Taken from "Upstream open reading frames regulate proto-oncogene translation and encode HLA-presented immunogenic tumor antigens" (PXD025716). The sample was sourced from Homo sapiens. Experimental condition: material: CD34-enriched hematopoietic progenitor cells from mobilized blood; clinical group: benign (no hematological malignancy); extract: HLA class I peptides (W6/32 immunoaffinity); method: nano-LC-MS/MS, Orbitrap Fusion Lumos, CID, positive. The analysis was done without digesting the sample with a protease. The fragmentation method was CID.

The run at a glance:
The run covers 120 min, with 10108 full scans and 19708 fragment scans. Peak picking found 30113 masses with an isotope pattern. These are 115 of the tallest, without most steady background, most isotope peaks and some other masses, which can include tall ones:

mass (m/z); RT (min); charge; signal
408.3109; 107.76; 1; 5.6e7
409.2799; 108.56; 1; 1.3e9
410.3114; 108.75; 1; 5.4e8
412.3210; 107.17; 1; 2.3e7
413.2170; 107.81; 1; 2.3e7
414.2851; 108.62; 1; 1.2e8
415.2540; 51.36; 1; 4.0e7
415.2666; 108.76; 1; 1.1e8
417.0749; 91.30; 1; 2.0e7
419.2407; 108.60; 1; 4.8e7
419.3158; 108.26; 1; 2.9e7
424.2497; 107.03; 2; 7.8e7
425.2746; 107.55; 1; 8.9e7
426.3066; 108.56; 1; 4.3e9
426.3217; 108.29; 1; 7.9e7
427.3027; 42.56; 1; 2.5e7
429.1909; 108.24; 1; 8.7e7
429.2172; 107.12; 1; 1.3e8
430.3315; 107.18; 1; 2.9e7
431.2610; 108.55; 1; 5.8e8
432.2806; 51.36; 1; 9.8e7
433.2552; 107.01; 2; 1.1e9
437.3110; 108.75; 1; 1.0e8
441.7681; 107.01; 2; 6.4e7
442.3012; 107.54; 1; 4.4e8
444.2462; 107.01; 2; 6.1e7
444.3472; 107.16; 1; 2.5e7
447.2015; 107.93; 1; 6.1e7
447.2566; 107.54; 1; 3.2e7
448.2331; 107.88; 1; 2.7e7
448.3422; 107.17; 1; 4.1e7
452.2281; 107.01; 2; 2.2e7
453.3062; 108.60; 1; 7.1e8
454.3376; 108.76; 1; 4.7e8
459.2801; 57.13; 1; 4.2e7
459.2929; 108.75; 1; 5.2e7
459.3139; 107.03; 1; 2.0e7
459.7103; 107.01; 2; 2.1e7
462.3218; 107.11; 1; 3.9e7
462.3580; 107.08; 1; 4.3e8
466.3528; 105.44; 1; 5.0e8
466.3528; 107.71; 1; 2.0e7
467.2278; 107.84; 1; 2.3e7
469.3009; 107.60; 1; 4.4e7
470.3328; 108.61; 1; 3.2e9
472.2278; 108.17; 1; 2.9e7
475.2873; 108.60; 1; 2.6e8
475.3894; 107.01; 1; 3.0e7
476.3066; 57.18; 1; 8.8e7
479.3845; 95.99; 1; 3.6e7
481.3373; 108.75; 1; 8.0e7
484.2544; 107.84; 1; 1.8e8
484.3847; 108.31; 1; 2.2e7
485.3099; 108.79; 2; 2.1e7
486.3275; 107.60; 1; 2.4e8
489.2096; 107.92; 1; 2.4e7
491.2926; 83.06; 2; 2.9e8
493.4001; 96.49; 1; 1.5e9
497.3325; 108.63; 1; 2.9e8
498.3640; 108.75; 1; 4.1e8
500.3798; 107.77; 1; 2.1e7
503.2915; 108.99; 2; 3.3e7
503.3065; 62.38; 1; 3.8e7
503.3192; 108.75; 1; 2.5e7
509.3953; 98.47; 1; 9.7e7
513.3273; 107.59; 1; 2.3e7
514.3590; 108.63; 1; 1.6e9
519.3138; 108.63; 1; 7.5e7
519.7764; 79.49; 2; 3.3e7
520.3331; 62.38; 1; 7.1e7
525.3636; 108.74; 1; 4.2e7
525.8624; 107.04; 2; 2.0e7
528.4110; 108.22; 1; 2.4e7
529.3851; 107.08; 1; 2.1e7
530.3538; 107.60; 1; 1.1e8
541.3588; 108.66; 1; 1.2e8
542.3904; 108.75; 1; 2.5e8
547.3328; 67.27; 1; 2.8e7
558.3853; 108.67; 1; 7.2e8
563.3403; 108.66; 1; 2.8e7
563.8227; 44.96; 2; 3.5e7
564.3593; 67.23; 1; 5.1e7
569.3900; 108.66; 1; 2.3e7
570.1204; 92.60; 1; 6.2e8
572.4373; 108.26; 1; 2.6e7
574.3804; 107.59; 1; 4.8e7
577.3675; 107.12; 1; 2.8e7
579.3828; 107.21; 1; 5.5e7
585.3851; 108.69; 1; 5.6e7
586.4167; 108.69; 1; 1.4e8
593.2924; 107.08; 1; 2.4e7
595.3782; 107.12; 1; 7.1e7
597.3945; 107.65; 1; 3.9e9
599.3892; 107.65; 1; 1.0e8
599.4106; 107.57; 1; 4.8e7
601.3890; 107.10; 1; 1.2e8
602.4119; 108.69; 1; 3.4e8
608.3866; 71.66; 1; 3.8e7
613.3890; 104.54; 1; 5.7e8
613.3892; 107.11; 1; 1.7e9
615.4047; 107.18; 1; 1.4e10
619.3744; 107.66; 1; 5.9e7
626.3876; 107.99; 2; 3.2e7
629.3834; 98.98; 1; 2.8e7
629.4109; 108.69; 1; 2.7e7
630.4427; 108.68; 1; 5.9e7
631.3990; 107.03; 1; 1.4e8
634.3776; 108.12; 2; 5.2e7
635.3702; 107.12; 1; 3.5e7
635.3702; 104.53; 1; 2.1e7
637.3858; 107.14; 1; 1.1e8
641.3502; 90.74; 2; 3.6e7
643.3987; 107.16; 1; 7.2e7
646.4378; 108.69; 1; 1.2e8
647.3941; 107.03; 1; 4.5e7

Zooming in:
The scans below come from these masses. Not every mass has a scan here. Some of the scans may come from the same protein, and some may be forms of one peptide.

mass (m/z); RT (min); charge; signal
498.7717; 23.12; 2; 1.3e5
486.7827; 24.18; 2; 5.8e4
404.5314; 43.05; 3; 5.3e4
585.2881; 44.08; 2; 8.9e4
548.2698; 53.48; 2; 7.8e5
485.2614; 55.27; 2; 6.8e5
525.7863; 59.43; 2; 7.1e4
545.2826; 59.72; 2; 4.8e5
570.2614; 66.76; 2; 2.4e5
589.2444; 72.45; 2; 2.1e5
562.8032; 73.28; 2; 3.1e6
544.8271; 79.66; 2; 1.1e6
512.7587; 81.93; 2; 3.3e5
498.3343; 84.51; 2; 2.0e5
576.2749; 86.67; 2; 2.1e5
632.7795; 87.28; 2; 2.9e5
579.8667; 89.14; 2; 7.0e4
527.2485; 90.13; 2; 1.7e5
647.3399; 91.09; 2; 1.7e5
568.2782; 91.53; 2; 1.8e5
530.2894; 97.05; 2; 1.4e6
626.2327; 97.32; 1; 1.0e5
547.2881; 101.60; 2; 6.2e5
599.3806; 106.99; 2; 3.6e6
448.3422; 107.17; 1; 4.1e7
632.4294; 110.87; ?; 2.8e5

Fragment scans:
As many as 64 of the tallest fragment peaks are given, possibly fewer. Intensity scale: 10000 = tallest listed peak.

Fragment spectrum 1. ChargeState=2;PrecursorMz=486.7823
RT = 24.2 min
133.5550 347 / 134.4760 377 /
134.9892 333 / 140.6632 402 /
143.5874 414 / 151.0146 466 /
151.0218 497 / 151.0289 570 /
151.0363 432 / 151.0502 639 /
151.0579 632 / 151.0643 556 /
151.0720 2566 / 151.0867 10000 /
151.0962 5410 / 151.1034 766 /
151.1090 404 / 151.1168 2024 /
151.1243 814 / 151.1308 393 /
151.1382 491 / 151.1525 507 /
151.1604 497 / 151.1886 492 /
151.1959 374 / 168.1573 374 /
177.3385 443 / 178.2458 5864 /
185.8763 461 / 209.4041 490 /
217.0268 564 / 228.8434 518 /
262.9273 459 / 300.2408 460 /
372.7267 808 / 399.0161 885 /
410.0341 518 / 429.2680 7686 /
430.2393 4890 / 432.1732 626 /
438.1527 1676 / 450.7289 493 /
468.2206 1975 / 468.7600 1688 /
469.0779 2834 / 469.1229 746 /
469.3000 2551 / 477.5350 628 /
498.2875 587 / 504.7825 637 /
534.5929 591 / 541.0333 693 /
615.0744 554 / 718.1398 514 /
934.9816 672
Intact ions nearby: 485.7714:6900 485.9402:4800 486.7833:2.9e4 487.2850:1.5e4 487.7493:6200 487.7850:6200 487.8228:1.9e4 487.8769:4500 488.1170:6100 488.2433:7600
Peaks accounted for: no ion series assigned
Likeliest peptide: not identified

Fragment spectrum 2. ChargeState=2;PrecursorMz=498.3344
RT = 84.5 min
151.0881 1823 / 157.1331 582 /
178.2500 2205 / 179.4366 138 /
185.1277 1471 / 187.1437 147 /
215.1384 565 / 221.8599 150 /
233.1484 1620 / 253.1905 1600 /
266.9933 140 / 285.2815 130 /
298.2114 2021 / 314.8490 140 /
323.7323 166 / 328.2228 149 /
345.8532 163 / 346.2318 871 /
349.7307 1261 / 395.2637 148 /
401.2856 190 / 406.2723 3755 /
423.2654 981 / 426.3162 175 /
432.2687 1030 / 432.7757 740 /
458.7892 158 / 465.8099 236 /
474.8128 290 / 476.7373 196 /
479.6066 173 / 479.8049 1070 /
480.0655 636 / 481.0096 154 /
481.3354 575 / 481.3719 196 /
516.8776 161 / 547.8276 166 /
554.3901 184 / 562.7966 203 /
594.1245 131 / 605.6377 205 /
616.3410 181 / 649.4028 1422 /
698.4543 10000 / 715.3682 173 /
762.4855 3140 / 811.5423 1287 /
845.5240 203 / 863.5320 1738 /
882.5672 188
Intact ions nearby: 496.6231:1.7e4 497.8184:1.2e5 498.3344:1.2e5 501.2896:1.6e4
Peaks accounted for: y(3) +RIL 401.29 | y(6) +PSL 698.45 | y(6)++ 349.73 | y(7) +L 811.54 | y(7)++ 406.27 | y(8) +A 882.57 | b(2) +IA 185.13 | b(3) +L 298.21 | b(4) +P 395.26 | a(2) 157.13
Likeliest peptide: IALPSLRIL - very strong
Source protein: Cytochrome c oxidase subunit 2 (MT-CO2, P00403)

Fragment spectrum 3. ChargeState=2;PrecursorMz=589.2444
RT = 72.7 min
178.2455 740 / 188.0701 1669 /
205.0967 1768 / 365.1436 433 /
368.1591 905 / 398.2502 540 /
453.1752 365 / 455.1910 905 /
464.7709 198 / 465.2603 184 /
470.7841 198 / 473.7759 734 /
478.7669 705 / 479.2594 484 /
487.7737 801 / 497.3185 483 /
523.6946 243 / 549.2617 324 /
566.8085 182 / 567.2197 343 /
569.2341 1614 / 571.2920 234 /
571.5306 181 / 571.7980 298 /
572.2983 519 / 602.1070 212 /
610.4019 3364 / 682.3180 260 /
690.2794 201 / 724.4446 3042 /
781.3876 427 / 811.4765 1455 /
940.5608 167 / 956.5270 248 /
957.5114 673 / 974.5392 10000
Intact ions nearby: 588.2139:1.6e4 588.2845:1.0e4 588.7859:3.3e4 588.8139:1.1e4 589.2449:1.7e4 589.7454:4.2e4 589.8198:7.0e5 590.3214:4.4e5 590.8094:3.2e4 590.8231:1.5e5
Peaks accounted for: no ion series assigned
Likeliest peptide: not identified
Part of the spectrum fits: GALRVLNSYW (2+), giving y(1) 205.10 | y(2) 368.16 | b(4) 398.25 | y(3) 455.19 | b(5) 497.32 | y(4) 569.23 | b(6) 610.40 | y(5) 682.32 | b(7) 724.44 | y(6) 781.39 | b(8) 811.48 | b(9) 974.54

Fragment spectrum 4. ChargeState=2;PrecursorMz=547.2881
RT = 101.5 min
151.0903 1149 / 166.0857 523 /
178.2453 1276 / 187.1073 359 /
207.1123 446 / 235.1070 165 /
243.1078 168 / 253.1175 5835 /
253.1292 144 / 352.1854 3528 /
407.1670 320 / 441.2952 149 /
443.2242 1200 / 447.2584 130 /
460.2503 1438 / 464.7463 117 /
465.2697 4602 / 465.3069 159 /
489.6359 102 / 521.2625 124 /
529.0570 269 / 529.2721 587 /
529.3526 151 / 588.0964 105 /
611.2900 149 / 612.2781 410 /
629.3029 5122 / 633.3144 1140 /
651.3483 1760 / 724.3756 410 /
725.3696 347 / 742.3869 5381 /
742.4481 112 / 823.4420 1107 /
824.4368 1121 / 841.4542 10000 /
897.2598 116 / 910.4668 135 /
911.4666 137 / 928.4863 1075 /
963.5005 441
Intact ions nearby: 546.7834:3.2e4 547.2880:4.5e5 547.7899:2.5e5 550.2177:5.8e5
Peaks accounted for: y(1) +F 166.09 | y(2) +S 253.12 | y(3) +V 352.19 | y(4) +L 465.27 | y(5) +W 651.35 | b(4) 443.22 | b(5) +W 629.30 | b(6) +L 742.39 | b(7) +V 841.45 | b(8) +S 928.49 | y(2)-H2O 235.11 | y(4)-H2O 447.26 | b(5)-H2O 611.29 | b(5)-NH3 612.28 | b(6)-H2O 724.38 | b(7)-H2O 823.44 | b(8)-NH3 911.47 | internal-VS 187.11 | internal-NQ 243.11
Likeliest peptide: SLNQWLVSF - very strong
Source protein: DmX-like protein 1 (DMXL1, Q9Y485)

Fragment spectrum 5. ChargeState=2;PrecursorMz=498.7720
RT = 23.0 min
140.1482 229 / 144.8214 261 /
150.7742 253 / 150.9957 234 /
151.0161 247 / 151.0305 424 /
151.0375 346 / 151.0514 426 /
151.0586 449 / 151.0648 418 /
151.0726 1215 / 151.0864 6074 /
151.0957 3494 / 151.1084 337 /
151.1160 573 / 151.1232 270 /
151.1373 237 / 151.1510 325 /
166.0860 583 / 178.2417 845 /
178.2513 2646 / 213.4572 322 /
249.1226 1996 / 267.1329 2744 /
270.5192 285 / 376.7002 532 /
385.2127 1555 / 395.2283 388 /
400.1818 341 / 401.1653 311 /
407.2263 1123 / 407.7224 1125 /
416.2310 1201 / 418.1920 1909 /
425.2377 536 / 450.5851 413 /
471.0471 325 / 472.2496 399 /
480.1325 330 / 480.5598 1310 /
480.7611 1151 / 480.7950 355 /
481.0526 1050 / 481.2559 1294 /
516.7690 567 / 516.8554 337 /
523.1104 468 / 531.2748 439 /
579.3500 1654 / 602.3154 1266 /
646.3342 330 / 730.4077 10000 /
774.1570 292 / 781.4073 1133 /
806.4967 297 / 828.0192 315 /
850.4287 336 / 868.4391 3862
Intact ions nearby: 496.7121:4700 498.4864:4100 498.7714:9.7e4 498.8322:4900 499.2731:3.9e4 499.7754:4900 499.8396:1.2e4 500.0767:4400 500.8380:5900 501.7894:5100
Peaks accounted for: y(1) +F 166.09 | y(2) +T 267.13 | y(3) +K 395.23 | y(5) +IA 579.35 | y(7) +SD 781.41 | y(8) +S 868.44 | b(4) 418.19 | b(5) +I 531.27 | b(6) +A 602.32 | b(7) +K 730.41 | b(8)++ +T 416.23 | y(2)-H2O 249.12 | y(8)-H2O 850.43 | b(4)-H2O 400.18 | b(4)-NH3 401.17 | b(8)-H2O++ 407.23 | b(8)-NH3++ 407.72
Likeliest peptide: KSSDIAKTF - very strong
Source protein: Plastin-3 (PLS3, P13797)

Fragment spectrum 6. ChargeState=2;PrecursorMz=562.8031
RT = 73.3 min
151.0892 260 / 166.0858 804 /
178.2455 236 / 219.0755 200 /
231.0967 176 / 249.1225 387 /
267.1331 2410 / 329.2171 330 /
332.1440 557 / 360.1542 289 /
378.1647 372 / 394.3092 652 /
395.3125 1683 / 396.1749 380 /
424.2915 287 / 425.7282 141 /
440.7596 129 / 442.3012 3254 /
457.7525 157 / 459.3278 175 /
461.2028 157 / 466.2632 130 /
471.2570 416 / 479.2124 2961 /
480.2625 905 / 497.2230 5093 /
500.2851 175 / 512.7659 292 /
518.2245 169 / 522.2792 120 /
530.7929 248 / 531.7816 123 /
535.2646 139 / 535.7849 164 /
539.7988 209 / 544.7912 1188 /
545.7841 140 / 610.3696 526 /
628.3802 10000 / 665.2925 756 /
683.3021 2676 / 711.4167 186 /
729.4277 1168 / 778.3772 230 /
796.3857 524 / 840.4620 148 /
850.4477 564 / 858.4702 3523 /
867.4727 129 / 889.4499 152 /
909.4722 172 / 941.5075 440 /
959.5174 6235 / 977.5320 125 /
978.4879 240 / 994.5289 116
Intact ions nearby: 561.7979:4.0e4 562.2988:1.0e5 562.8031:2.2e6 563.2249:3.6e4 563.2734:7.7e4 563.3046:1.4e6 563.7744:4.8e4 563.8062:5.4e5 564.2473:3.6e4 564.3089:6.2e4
Peaks accounted for: y(1) +F 166.09 | y(2) +T 267.13 | y(3) +E 396.17 | y(4) +T 497.22 | y(5) +W 683.30 | y(6) +L 796.39 | y(7) +L 909.47 | b(3) +KSL 329.22 | b(4) +L 442.30 | b(5) +W 628.38 | b(6) +T 729.43 | b(7) +E 858.47 | b(8) +T 959.52 | b(8)++ 480.26 | y(2)-H2O 249.12 | y(3)-H2O 378.16 | y(4)-H2O 479.21 | y(5)-H2O 665.29 | y(6)-H2O 778.38 | y(8)-H2O 978.49 | b(4)-H2O 424.29 | b(5)-H2O 610.37 | b(6)-H2O 711.42 | b(7)-H2O 840.46 | b(8)-H2O 941.51 | b(8)-H2O++ 471.26 | internal-TE 231.10 | internal-TET 332.14 | internal-SLLW 500.29 | internal-WTET 518.22
Likeliest peptide: KSLLWTETF - very strong
Source protein: Integrin alpha-V (ITGAV, P06756)

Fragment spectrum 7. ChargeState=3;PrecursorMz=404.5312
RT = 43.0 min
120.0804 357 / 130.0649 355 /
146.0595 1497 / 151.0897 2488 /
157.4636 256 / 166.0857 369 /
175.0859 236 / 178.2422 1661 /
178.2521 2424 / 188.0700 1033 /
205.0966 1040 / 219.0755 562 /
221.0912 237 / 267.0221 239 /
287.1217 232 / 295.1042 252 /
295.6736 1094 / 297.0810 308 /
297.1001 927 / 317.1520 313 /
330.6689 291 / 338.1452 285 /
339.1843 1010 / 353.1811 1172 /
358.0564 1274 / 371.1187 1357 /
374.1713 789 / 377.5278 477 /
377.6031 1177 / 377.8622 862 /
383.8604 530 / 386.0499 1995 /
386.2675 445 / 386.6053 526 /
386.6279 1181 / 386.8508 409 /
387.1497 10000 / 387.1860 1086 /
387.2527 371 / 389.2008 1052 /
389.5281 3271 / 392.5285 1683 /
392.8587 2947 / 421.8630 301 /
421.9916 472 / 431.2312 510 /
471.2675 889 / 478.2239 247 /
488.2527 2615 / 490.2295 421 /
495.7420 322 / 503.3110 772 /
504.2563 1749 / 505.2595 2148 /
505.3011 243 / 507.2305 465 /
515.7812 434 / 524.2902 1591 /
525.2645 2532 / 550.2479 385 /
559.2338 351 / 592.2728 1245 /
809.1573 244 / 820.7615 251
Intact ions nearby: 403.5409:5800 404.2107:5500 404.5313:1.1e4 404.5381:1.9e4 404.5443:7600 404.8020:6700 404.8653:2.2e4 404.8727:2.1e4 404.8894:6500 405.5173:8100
Peaks accounted for: no ion series assigned
Likeliest peptide: unidentified

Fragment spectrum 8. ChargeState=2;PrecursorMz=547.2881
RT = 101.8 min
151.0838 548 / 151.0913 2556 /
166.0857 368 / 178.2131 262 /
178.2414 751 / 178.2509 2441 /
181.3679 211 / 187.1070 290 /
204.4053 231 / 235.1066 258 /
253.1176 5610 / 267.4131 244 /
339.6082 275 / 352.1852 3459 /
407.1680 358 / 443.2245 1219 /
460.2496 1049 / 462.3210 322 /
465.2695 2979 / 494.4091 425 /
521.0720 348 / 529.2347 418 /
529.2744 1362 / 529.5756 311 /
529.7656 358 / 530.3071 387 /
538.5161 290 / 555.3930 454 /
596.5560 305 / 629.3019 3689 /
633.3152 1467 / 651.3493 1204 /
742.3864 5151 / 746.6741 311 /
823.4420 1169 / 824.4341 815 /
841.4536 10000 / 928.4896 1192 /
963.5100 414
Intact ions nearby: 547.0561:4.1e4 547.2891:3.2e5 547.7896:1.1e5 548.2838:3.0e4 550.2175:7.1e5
Same precursor as scan 4 and at about the same time. Recurring here: scan 4's b(6), b(7), b(8), y(1), y(2), y(3), y(4) and y(5).
Peaks accounted for: y(1) +F 166.09 | y(2) +S 253.12 | y(3) +V 352.19 | y(4) +L 465.27 | y(5) +W 651.35 | b(4) 443.22 | b(5) +W 629.30 | b(6) +L 742.39 | b(7) +V 841.45 | b(8) +S 928.49 | y(2)-H2O 235.11 | b(7)-H2O 823.44 | b(7)-NH3 824.43 | internal-VS 187.11
Likeliest peptide: SLNQWLVSF - very strong
Source protein: DmX-like protein 1 (DMXL1, Q9Y485)

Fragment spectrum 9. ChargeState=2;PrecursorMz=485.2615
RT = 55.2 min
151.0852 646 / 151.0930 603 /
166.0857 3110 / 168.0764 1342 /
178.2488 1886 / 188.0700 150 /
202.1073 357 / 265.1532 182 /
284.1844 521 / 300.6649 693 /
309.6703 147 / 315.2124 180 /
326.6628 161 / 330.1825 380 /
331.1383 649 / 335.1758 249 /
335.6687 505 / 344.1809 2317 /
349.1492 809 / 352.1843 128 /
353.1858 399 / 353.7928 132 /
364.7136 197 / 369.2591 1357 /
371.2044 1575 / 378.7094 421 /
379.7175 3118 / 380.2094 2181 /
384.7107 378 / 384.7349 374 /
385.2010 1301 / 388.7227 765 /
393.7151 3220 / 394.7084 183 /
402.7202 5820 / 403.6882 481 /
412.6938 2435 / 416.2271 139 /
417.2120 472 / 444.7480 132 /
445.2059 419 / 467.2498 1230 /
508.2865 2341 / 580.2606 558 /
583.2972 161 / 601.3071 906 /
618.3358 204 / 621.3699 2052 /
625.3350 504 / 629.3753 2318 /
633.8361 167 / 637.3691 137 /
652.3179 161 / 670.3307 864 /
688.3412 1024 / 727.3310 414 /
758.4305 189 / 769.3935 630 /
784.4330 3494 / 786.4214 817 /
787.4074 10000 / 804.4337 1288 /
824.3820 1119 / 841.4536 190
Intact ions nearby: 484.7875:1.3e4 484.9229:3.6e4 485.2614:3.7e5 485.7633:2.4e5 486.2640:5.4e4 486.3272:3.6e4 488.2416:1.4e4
Peaks accounted for: y(1) +F 166.09 | y(2) +V 265.15 | y(3) +S 352.18 | y(4) +R 508.29 | y(5) +L 621.37 | y(6) +Y 784.43 | y(7) +G 841.45 | b(3) +QGY 349.15 | b(5) +LR 618.34 | b(5)++ 309.67 | b(6)++ +S 353.19 | b(7) +V 804.43 | b(7)++ 402.72 | b(2)-H2O 168.08 | b(3)-H2O 331.14 | b(4)-NH3 445.21 | b(5)-NH3 601.31 | b(5)-H2O++ 300.66 | b(6)-NH3 688.34 | b(6)-H2O++ 344.18 | b(7)-H2O 786.42 | b(7)-NH3 787.41 | b(7)-H2O++ 393.72
Likeliest peptide: QGYLRSVF - very strong
Source protein: Large ribosomal subunit protein eL6 (RPL6, Q02878)
Likely interfering peptide: RVLPYPFTHHW (3+), giving b(3) 369.26 | y(4) 580.26 | b(5) 629.38 | y(5) 727.33 | y(6) 824.38

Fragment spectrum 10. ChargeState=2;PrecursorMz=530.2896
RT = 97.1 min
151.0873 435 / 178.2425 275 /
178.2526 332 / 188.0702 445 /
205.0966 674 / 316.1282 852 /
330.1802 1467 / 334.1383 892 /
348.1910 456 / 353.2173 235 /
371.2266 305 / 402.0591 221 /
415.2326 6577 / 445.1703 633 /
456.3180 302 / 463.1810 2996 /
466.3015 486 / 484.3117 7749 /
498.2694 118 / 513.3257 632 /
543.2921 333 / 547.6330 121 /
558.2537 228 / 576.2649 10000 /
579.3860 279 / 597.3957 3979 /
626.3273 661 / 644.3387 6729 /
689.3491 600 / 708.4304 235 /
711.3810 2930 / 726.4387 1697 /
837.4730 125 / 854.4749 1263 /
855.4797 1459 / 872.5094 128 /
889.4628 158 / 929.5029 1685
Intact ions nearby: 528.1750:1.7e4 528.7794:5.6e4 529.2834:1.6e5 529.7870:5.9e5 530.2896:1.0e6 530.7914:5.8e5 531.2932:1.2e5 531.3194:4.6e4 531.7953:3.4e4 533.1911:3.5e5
Peaks accounted for: y(1) +W 205.10 | y(2) +E 334.14 | y(3) +E 463.18 | y(4) +L 576.26 | y(5) +I 689.35 | y(7) +SL 889.46 | b(4) 371.23 | b(5) +I 484.31 | b(6) +L 597.40 | b(7) +E 726.44 | b(8) +E 855.48 | y(2)-H2O 316.13 | y(3)-H2O 445.17 | y(4)-H2O 558.25 | b(4)-H2O 353.22 | b(5)-H2O 466.30 | b(6)-H2O 579.39 | b(7)-H2O 708.43 | b(8)-H2O 837.47 | a(5) 456.32
Likeliest peptide: AVSLILEEW - very strong
Source protein: Zinc finger protein with KRAB and SCAN domains 1 (ZKSCAN1, P17029)
Likely interfering peptide: FSLPAQPLW (2+), giving b(3) 348.19 | y(3) 415.23 | y(4) 543.29 | b(6) 644.34 | y(6) 711.38 | b(8) 854.47

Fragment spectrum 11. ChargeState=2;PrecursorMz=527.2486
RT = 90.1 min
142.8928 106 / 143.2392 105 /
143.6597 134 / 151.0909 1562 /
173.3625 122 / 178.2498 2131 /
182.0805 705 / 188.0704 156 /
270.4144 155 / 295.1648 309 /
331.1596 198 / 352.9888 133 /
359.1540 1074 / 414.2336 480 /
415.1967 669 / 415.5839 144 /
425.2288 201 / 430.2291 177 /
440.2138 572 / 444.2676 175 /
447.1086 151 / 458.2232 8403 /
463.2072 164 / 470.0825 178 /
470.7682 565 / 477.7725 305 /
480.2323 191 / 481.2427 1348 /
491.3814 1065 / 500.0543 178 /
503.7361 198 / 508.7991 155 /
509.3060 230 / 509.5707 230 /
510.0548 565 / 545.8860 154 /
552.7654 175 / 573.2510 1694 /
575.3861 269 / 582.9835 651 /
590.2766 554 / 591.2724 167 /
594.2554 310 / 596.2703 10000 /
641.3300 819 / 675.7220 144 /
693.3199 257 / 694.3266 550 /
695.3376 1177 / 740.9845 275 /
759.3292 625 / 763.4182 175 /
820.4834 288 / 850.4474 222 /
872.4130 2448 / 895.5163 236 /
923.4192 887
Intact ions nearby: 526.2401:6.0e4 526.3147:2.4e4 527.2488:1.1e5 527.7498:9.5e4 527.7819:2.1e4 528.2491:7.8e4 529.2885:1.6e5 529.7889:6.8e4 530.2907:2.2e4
Peaks accounted for: y(1) +Y 182.08 | y(2) +L 295.16 | y(3) +W 481.24 | y(4) +D 596.27 | y(5) +V 695.34 | b(4) 359.15 | b(5) +V 458.22 | b(6) +D 573.25 | b(7) +W 759.33 | b(8) +L 872.41 | b(5)-H2O 440.21 | a(4) 331.16 | a(5) 430.23 | internal-DWL 415.20
Likeliest peptide: GSDVVDWLY - very strong
Source protein: Segment polarity protein dishevelled homolog DVL-3 (DVL3, Q92997) (or a close relative)

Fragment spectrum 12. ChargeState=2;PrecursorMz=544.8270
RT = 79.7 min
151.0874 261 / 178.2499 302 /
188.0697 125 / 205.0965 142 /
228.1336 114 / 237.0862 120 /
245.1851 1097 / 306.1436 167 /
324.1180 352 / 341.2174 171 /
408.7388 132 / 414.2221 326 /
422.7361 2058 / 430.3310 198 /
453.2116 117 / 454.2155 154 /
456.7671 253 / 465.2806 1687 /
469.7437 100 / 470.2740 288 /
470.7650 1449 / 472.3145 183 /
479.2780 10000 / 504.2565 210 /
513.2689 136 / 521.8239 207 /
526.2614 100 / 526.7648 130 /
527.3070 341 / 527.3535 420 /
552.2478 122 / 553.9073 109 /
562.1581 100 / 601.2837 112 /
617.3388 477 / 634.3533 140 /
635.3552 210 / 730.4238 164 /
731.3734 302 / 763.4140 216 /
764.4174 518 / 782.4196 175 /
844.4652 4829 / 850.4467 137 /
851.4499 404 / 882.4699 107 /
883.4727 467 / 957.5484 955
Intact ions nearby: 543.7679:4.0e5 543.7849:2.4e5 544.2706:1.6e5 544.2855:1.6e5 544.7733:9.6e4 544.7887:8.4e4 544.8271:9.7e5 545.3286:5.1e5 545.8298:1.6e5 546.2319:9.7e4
Peaks accounted for: y(2) +LL 245.19 | y(4) +NI 472.31 | b(4) 504.26 | b(5) +I 617.34 | b(7) +NI 844.47 | b(7)++ 422.74 | b(8) +L 957.55 | b(8)++ 479.28 | b(7)-NH3++ 414.22 | b(8)-H2O++ 470.27 | b(8)-NH3++ 470.77 | internal-IN 228.13 | internal-INI 341.22
Likeliest peptide: FRAEINILL - very strong
Source protein: DNA replication licensing factor MCM4 (MCM4, P33991)

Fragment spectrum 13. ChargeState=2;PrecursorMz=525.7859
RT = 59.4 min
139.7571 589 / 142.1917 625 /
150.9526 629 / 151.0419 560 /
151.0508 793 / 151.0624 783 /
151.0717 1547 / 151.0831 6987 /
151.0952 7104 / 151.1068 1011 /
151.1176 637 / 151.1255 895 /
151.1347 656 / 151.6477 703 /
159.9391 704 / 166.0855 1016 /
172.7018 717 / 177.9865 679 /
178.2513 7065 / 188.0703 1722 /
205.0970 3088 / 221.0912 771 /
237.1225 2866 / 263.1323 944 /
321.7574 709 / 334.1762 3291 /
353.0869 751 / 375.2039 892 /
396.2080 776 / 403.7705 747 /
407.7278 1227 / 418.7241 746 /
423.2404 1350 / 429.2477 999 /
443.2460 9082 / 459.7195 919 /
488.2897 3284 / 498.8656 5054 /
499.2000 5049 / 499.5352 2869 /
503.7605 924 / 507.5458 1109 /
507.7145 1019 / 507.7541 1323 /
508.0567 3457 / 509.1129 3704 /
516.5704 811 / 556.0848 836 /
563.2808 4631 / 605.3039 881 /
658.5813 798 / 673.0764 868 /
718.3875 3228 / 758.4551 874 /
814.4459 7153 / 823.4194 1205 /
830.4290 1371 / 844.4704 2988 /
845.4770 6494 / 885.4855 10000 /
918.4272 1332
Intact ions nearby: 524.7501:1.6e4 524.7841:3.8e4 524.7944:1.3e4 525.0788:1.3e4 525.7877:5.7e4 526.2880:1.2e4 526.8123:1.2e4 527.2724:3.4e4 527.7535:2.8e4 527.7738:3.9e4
Peaks accounted for: y(1) +F 166.09 | y(2) +A 237.12 | y(6) 563.28 | b(3) +KVM(+15.99) 375.20 | b(4) +L 488.29 | b(8) 814.45 | b(8)++ 407.73 | b(9) +A 885.49 | b(9)++ 443.25
Likeliest peptide: KVM(+15.99)LPTGAAF - strong
Source protein: CXXC-type zinc finger protein 5 (CXXC5, Q7LFL8)

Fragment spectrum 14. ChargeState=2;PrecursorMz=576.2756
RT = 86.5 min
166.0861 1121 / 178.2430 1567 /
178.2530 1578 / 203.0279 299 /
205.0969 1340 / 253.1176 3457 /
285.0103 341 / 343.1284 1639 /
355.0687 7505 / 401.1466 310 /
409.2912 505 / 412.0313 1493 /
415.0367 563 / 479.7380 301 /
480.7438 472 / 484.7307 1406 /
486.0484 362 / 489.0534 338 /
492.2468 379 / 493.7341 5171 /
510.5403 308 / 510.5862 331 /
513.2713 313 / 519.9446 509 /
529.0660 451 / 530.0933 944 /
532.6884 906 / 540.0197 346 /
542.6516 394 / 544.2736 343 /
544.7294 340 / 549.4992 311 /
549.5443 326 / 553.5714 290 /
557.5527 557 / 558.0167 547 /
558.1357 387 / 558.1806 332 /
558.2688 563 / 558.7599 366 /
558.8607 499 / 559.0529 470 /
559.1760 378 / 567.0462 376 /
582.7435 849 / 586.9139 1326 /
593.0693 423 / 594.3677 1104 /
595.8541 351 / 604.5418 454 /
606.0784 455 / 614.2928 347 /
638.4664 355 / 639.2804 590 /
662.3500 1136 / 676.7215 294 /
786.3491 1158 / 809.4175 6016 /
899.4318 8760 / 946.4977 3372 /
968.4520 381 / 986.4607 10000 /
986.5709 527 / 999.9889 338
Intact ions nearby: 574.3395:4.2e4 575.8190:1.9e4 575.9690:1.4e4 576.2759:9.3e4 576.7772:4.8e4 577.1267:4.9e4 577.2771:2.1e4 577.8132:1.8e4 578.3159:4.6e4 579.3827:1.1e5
Peaks accounted for: y(1) +F 166.09 | y(2) +S 253.12 | y(4) +FL 513.27 | b(5) 639.28 | b(6) +F 786.35 | b(7) +L 899.43 | b(8) +S 986.46 | b(8)++ 493.73 | b(8)-H2O 968.45 | b(8)-H2O++ 484.73 | p-CH4SO++ 544.27
Likeliest peptide: KM(+15.99)FTDFLSF - very strong
Source protein: Phospholipid-transporting ATPase IG (ATP11C, Q8NB49)

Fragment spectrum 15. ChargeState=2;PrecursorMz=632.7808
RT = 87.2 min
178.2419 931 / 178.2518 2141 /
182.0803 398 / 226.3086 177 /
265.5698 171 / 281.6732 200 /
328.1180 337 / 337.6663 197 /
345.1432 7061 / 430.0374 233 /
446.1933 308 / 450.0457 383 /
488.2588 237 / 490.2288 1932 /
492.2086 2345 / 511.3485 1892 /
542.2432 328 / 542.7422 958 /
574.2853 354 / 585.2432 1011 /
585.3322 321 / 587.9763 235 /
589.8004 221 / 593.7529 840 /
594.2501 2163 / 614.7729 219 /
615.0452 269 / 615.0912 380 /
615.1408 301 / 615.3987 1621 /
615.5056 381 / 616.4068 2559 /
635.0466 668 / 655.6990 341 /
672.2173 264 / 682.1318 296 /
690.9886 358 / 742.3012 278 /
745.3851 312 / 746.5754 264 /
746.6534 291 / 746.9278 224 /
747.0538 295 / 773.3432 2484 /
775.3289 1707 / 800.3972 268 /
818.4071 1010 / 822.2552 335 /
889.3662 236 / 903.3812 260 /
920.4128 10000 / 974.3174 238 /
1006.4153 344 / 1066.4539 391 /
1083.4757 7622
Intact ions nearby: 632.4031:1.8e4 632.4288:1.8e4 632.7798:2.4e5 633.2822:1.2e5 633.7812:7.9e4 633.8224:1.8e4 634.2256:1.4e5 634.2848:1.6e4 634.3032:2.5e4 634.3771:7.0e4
Peaks accounted for: y(1) +Y 182.08 | y(2) +Y 345.14 | y(3) +F 492.21 | y(6) +PDA 775.33 | y(7) +N 889.37 | b(4) 490.23 | b(7) +PDA 773.34 | b(8) +F 920.41 | b(9) +Y 1083.48 | b(8)-NH3 903.38 | b(9)-NH3 1066.45 | internal-PDAFY 594.25
Likeliest peptide: FLDNPDAFYY - very strong
Source protein: Pleckstrin (PLEK, P08567)

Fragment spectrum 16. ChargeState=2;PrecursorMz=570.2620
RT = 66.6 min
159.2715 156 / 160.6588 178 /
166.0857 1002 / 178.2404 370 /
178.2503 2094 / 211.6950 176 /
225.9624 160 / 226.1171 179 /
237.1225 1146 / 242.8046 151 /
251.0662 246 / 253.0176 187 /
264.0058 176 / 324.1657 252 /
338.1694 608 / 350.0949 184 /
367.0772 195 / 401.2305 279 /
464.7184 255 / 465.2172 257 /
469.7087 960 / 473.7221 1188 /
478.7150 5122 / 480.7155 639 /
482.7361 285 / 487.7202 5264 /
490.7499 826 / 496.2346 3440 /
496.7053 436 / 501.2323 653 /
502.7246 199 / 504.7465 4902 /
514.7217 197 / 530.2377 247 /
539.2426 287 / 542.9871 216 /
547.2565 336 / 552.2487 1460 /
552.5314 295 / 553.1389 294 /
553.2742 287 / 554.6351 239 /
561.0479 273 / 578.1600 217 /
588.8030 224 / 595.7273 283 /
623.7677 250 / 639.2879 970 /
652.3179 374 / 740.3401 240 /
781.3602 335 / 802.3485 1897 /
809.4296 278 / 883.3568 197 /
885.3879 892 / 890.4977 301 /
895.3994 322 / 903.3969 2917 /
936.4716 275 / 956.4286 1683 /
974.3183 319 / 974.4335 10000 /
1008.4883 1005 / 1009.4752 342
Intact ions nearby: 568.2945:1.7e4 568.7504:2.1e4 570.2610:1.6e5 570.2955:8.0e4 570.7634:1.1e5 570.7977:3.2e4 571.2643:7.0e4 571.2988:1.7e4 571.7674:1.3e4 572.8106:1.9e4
Peaks accounted for: y(1) +F 166.09 | y(2) +A 237.12 | y(3) +T 338.17 | y(4) +Y 501.23 | b(3) +SVH 324.17 | b(5) +EW 639.29 | b(6) +Y 802.35 | b(7) +T 903.40 | b(8) +A 974.43 | b(8)++ 487.72 | b(7)-H2O 885.39 | b(8)-H2O 956.43 | b(8)-H2O++ 478.72
Likeliest peptide: SVHEWYTAF - very strong
Source protein: Probable E3 ubiquitin-protein ligase HERC3 (HERC3, Q15034)

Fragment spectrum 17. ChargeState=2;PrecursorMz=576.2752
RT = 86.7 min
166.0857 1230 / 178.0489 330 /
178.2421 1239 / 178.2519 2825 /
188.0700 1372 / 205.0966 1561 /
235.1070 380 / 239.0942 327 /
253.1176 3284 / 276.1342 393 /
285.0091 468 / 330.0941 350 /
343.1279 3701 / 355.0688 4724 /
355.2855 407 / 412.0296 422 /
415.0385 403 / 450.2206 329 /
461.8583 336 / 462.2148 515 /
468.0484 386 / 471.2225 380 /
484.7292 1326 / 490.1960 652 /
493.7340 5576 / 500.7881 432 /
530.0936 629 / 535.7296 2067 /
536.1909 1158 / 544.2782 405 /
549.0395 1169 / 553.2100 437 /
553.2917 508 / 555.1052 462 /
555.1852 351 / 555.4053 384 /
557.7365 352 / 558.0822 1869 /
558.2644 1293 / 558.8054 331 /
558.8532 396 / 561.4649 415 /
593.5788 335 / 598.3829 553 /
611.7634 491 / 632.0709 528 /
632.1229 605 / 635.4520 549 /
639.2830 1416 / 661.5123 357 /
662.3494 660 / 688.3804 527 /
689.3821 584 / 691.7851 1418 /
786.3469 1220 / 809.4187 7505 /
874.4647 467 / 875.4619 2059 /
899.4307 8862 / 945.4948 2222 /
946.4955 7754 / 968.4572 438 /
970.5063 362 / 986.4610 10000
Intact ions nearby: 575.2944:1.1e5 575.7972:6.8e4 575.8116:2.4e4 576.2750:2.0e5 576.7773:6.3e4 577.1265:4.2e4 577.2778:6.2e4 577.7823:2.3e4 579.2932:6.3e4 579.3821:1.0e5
Same precursor as scan 14 and at about the same time. Shared peaks include that scan's b(5), b(6), b(7), b(8), b(8)++, y(1) and y(2).
Peaks accounted for: y(1) +F 166.09 | y(2) +S 253.12 | b(2) +KM(+15.99) 276.13 | b(5) +FTD 639.28 | b(6) +F 786.35 | b(7) +L 899.43 | b(7)++ 450.22 | b(8) +S 986.46 | b(8)++ 493.73 | y(2)-H2O 235.11 | b(8)-H2O 968.46 | b(8)-H2O++ 484.73 | p-CH4SO++ 544.28
Likeliest peptide: KM(+15.99)FTDFLSF - very strong
Source protein: Phospholipid-transporting ATPase IG (ATP11C, Q8NB49)

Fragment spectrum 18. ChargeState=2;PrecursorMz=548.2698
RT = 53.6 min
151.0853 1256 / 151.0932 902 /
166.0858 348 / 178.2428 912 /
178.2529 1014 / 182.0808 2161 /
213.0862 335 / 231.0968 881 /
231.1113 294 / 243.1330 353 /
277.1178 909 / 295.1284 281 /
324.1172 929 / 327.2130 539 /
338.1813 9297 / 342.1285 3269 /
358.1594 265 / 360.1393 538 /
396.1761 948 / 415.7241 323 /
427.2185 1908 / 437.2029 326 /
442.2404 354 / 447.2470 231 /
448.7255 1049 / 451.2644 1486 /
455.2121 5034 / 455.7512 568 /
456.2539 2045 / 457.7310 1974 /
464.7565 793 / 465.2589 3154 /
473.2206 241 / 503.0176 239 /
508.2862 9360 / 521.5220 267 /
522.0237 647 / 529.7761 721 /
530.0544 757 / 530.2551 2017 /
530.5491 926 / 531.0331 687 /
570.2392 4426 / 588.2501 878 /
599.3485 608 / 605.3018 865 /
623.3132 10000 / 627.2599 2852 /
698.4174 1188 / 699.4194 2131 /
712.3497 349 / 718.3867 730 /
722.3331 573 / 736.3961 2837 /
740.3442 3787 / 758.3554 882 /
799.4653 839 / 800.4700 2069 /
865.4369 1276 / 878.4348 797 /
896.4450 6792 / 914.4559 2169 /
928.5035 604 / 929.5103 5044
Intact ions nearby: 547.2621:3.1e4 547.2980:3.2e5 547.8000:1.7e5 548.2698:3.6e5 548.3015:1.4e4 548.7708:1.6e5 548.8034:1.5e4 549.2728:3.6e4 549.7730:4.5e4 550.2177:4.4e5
Peaks accounted for: y(1) +Y 182.08 | y(2) +R 338.18 | y(3) +L 451.26 | y(4) +G 508.29 | y(5) +D 623.31 | y(6) +L 736.40 | y(7) +E 865.44 | b(2) +ET 231.10 | b(3) +E 360.14 | b(4) +L 473.22 | b(5) +D 588.25 | b(7) +GL 758.36 | b(8) +R 914.46 | b(8)++ 457.73 | y(5)-H2O 605.30 | y(6)-H2O 718.39 | b(2)-H2O 213.09 | b(3)-H2O 342.13 | b(4)-H2O 455.21 | b(5)-H2O 570.24 | b(6)-H2O 627.26 | b(7)-H2O 740.34 | b(8)-H2O 896.45 | b(8)-H2O++ 448.73 | internal-EL 243.13 | internal-GLR 327.21 | internal-ELD 358.16 | internal-DGLR 442.24
Likeliest peptide: ETELDGLRY - very strong
Source protein: 3-hydroxyanthranilate 3,4-dioxygenase (HAAO, P46952)
Likely interfering peptide: LTRVEVTEF (2+), giving y(1) 166.09 | y(2) 295.13 | y(3) 396.18 | b(5) 599.35 | b(6) 698.42 | b(7) 799.47 | b(8) 928.50

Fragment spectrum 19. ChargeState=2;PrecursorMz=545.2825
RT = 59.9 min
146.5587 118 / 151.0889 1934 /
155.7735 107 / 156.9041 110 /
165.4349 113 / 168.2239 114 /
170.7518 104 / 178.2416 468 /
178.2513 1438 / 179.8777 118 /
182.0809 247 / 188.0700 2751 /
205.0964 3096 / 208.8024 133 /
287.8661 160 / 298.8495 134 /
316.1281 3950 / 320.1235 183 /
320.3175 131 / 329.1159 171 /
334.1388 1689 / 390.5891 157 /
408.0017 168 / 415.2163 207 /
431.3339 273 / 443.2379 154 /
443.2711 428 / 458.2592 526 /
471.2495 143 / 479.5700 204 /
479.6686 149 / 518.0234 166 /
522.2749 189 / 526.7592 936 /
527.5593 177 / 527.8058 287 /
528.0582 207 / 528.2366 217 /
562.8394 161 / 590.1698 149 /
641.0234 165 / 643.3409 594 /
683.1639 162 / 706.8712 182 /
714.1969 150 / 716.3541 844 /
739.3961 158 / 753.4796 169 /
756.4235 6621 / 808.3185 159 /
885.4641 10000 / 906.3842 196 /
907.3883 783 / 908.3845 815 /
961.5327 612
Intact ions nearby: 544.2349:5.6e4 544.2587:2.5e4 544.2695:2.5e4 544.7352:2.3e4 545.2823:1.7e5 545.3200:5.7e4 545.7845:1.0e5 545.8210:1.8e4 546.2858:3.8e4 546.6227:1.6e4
Peaks accounted for: y(1) +W 205.10 | y(2) +E 334.14 | b(4) 458.26 | b(6) +NA 643.34 | b(7) +I 756.42 | b(8) +E 885.46 | b(8)++ 443.24 | y(2)-H2O 316.13 | b(7)-NH3 739.40
Likeliest peptide: KSLENAIEW - very strong
Source protein: Protein phosphatase methylesterase 1 (PPME1, Q9Y570)

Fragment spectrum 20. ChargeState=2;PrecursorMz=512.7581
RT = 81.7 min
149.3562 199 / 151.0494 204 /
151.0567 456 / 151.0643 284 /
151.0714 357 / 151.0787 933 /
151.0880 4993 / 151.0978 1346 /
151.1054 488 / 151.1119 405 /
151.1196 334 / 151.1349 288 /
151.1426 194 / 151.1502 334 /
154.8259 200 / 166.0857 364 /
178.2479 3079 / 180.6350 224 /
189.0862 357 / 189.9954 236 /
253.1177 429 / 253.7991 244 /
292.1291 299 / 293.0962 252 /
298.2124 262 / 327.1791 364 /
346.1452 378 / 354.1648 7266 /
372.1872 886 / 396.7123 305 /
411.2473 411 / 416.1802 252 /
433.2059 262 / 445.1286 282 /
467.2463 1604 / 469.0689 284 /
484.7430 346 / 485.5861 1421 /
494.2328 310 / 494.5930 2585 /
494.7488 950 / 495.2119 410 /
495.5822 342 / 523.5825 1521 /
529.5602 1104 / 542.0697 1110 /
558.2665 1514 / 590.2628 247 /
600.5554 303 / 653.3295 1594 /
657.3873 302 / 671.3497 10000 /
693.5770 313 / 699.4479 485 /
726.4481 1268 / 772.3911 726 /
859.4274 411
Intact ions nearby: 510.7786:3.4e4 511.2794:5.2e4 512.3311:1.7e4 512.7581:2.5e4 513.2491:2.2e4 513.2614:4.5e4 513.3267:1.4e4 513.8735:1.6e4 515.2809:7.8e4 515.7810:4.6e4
Peaks accounted for: y(1) +F 166.09 | y(2) +S 253.12 | y(3) +T 354.16 | y(4) +I 467.25 | y(5) +W 653.33 | b(4) 372.19 | b(5) +W 558.27 | b(6) +I 671.35 | b(7) +T 772.39 | b(8) +S 859.43 | internal-TS 189.09
Likeliest peptide: ATAQWITSF - very strong
Source protein: Mitochondrial amidoxime-reducing component 1 (MTARC1, Q5VT66)

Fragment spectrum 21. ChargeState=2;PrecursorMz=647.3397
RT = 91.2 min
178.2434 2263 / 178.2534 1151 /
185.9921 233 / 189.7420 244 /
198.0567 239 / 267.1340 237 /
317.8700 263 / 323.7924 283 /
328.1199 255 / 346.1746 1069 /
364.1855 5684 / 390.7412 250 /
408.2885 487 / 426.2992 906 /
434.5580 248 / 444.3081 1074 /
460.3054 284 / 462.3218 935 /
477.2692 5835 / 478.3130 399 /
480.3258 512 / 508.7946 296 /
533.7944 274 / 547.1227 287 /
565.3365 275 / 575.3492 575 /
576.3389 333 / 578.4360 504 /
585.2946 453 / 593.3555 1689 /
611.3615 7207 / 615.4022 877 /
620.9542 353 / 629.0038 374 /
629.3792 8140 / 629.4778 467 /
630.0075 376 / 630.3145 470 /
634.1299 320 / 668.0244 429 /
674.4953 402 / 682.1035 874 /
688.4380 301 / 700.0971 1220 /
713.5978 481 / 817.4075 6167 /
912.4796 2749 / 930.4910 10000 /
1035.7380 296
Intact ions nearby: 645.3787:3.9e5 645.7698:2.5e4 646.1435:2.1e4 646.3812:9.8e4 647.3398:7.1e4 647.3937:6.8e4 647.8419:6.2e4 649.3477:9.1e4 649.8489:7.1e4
Peaks accounted for: y(2) +TF 267.13 | y(4) +IP 477.27 | y(5) +V 576.34 | b(3) +ISY 364.19 | b(7) 817.41 | b(8) +I 930.49 | b(3)-H2O 346.17 | b(8)-H2O 912.48
Likeliest peptide: ISYPQEVIPTF - very strong
Source protein: DNA replication licensing factor MCM4 (MCM4, P33991)

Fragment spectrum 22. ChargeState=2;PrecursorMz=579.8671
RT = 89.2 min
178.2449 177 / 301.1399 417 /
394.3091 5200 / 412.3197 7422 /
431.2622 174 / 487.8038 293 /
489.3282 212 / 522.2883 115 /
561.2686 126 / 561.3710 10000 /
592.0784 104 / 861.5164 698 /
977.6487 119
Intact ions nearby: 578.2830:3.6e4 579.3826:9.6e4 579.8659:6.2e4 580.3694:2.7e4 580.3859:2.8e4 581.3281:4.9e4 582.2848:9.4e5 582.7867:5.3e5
Compared with scan 2, this peptide measures about 163.07 Da heavier. Moved by the same mass, divided by the ion's charge: that scan's y(6) to 861.52 (y(7) here), y(6)++ to 431.26 (y(7)++ here), y(7)++ to 487.80 (y(8)++ here).
Peaks accounted for: y(7) 861.52 | y(7)++ 431.26 | y(8)++ +L 487.80 | b(9) 977.65 | b(9)++ 489.33
Likeliest peptide: IALPSLRILY - strong
Source protein: Cytochrome c oxidase subunit 2 (MT-CO2, P00403)

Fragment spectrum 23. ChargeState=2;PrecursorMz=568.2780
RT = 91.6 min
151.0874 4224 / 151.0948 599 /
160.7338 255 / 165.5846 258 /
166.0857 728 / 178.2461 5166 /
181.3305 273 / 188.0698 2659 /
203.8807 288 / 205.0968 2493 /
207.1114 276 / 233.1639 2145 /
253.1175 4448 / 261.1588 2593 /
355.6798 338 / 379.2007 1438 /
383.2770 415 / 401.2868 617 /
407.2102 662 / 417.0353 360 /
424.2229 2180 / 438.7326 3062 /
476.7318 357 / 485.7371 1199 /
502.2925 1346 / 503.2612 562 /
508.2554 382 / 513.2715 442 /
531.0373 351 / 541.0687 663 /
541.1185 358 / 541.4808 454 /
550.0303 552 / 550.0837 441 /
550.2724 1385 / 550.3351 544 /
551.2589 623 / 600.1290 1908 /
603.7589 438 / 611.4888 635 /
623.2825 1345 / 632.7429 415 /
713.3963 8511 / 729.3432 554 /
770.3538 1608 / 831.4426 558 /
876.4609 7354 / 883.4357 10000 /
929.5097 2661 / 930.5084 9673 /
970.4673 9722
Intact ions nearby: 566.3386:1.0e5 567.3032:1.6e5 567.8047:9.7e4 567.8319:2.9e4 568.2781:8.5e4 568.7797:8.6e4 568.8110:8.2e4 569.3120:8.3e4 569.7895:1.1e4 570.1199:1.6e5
Against scan 17, this peptide measures about 15.99 Da lighter. Recurring here: scan 17's y(1) and y(2). Moved by the same mass, divided by the ion's charge: that scan's b(5) to 623.28, b(6) to 770.35, b(7) to 883.44, b(8) to 970.47, b(8)++ to 485.74.
Peaks accounted for: y(1) +F 166.09 | y(2) +S 253.12 | y(4) +FL 513.27 | y(6) +TD 729.34 | b(3) +KMF 407.21 | b(4) +T 508.26 | b(5) +D 623.28 | b(6) +F 770.35 | b(7) +L 883.44 | b(8) +S 970.47 | b(8)++ 485.74 | b(8)-H2O++ 476.73
Likeliest peptide: KMFTDFLSF - very strong
Source protein: Phospholipid-transporting ATPase IG (ATP11C, Q8NB49)

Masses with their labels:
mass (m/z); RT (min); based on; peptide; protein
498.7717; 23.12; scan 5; KSSDIAKTF; PLS3
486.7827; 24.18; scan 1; unassigned; -
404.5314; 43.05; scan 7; unassigned; -
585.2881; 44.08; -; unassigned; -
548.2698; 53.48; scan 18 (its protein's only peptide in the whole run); ETELDGLRY; HAAO (rests on one peptide)
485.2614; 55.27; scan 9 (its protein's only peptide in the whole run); QGYLRSVF; RPL6 (rests on one peptide)
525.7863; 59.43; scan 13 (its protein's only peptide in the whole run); KVM(+15.99)LPTGAAF; CXXC5 (rests on one peptide)
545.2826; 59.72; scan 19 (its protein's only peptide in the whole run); KSLENAIEW; PPME1 (rests on one peptide)
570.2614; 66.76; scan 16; SVHEWYTAF; HERC3
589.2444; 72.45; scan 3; unassigned; -
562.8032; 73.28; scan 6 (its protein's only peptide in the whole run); KSLLWTETF; ITGAV (rests on one peptide)
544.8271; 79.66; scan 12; FRAEINILL; MCM4
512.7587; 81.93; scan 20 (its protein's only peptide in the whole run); ATAQWITSF; MTARC1 (rests on one peptide)
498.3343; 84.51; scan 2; IALPSLRIL; MT-CO2
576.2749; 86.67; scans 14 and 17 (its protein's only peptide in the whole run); KM(+15.99)FTDFLSF; ATP11C (rests on one peptide)
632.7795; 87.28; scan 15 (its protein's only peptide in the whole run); FLDNPDAFYY; PLEK (rests on one peptide)
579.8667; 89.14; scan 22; IALPSLRILY; MT-CO2
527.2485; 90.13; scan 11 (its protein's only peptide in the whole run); GSDVVDWLY; DVL3 (or a close relative) (rests on one peptide)
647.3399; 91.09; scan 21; ISYPQEVIPTF; MCM4
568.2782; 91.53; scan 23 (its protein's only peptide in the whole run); KMFTDFLSF; ATP11C (rests on one peptide)
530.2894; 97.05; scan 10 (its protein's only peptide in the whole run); AVSLILEEW; ZKSCAN1 (rests on one peptide)
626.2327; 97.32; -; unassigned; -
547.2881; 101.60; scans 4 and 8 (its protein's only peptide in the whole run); SLNQWLVSF; DMXL1 (rests on one peptide)
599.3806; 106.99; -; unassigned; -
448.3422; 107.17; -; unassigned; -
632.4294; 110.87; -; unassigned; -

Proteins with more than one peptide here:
- Scans 2 and 22: 2 peptides of Cytochrome c oxidase subunit 2 (MT-CO2, P00403). These scans cover residues 76-85 of its 227 residues.
- Scans 12 and 21: 2 peptides of DNA replication licensing factor MCM4 (MCM4, P33991). These scans cover residues 227-237 and 500-508 of its 863 residues.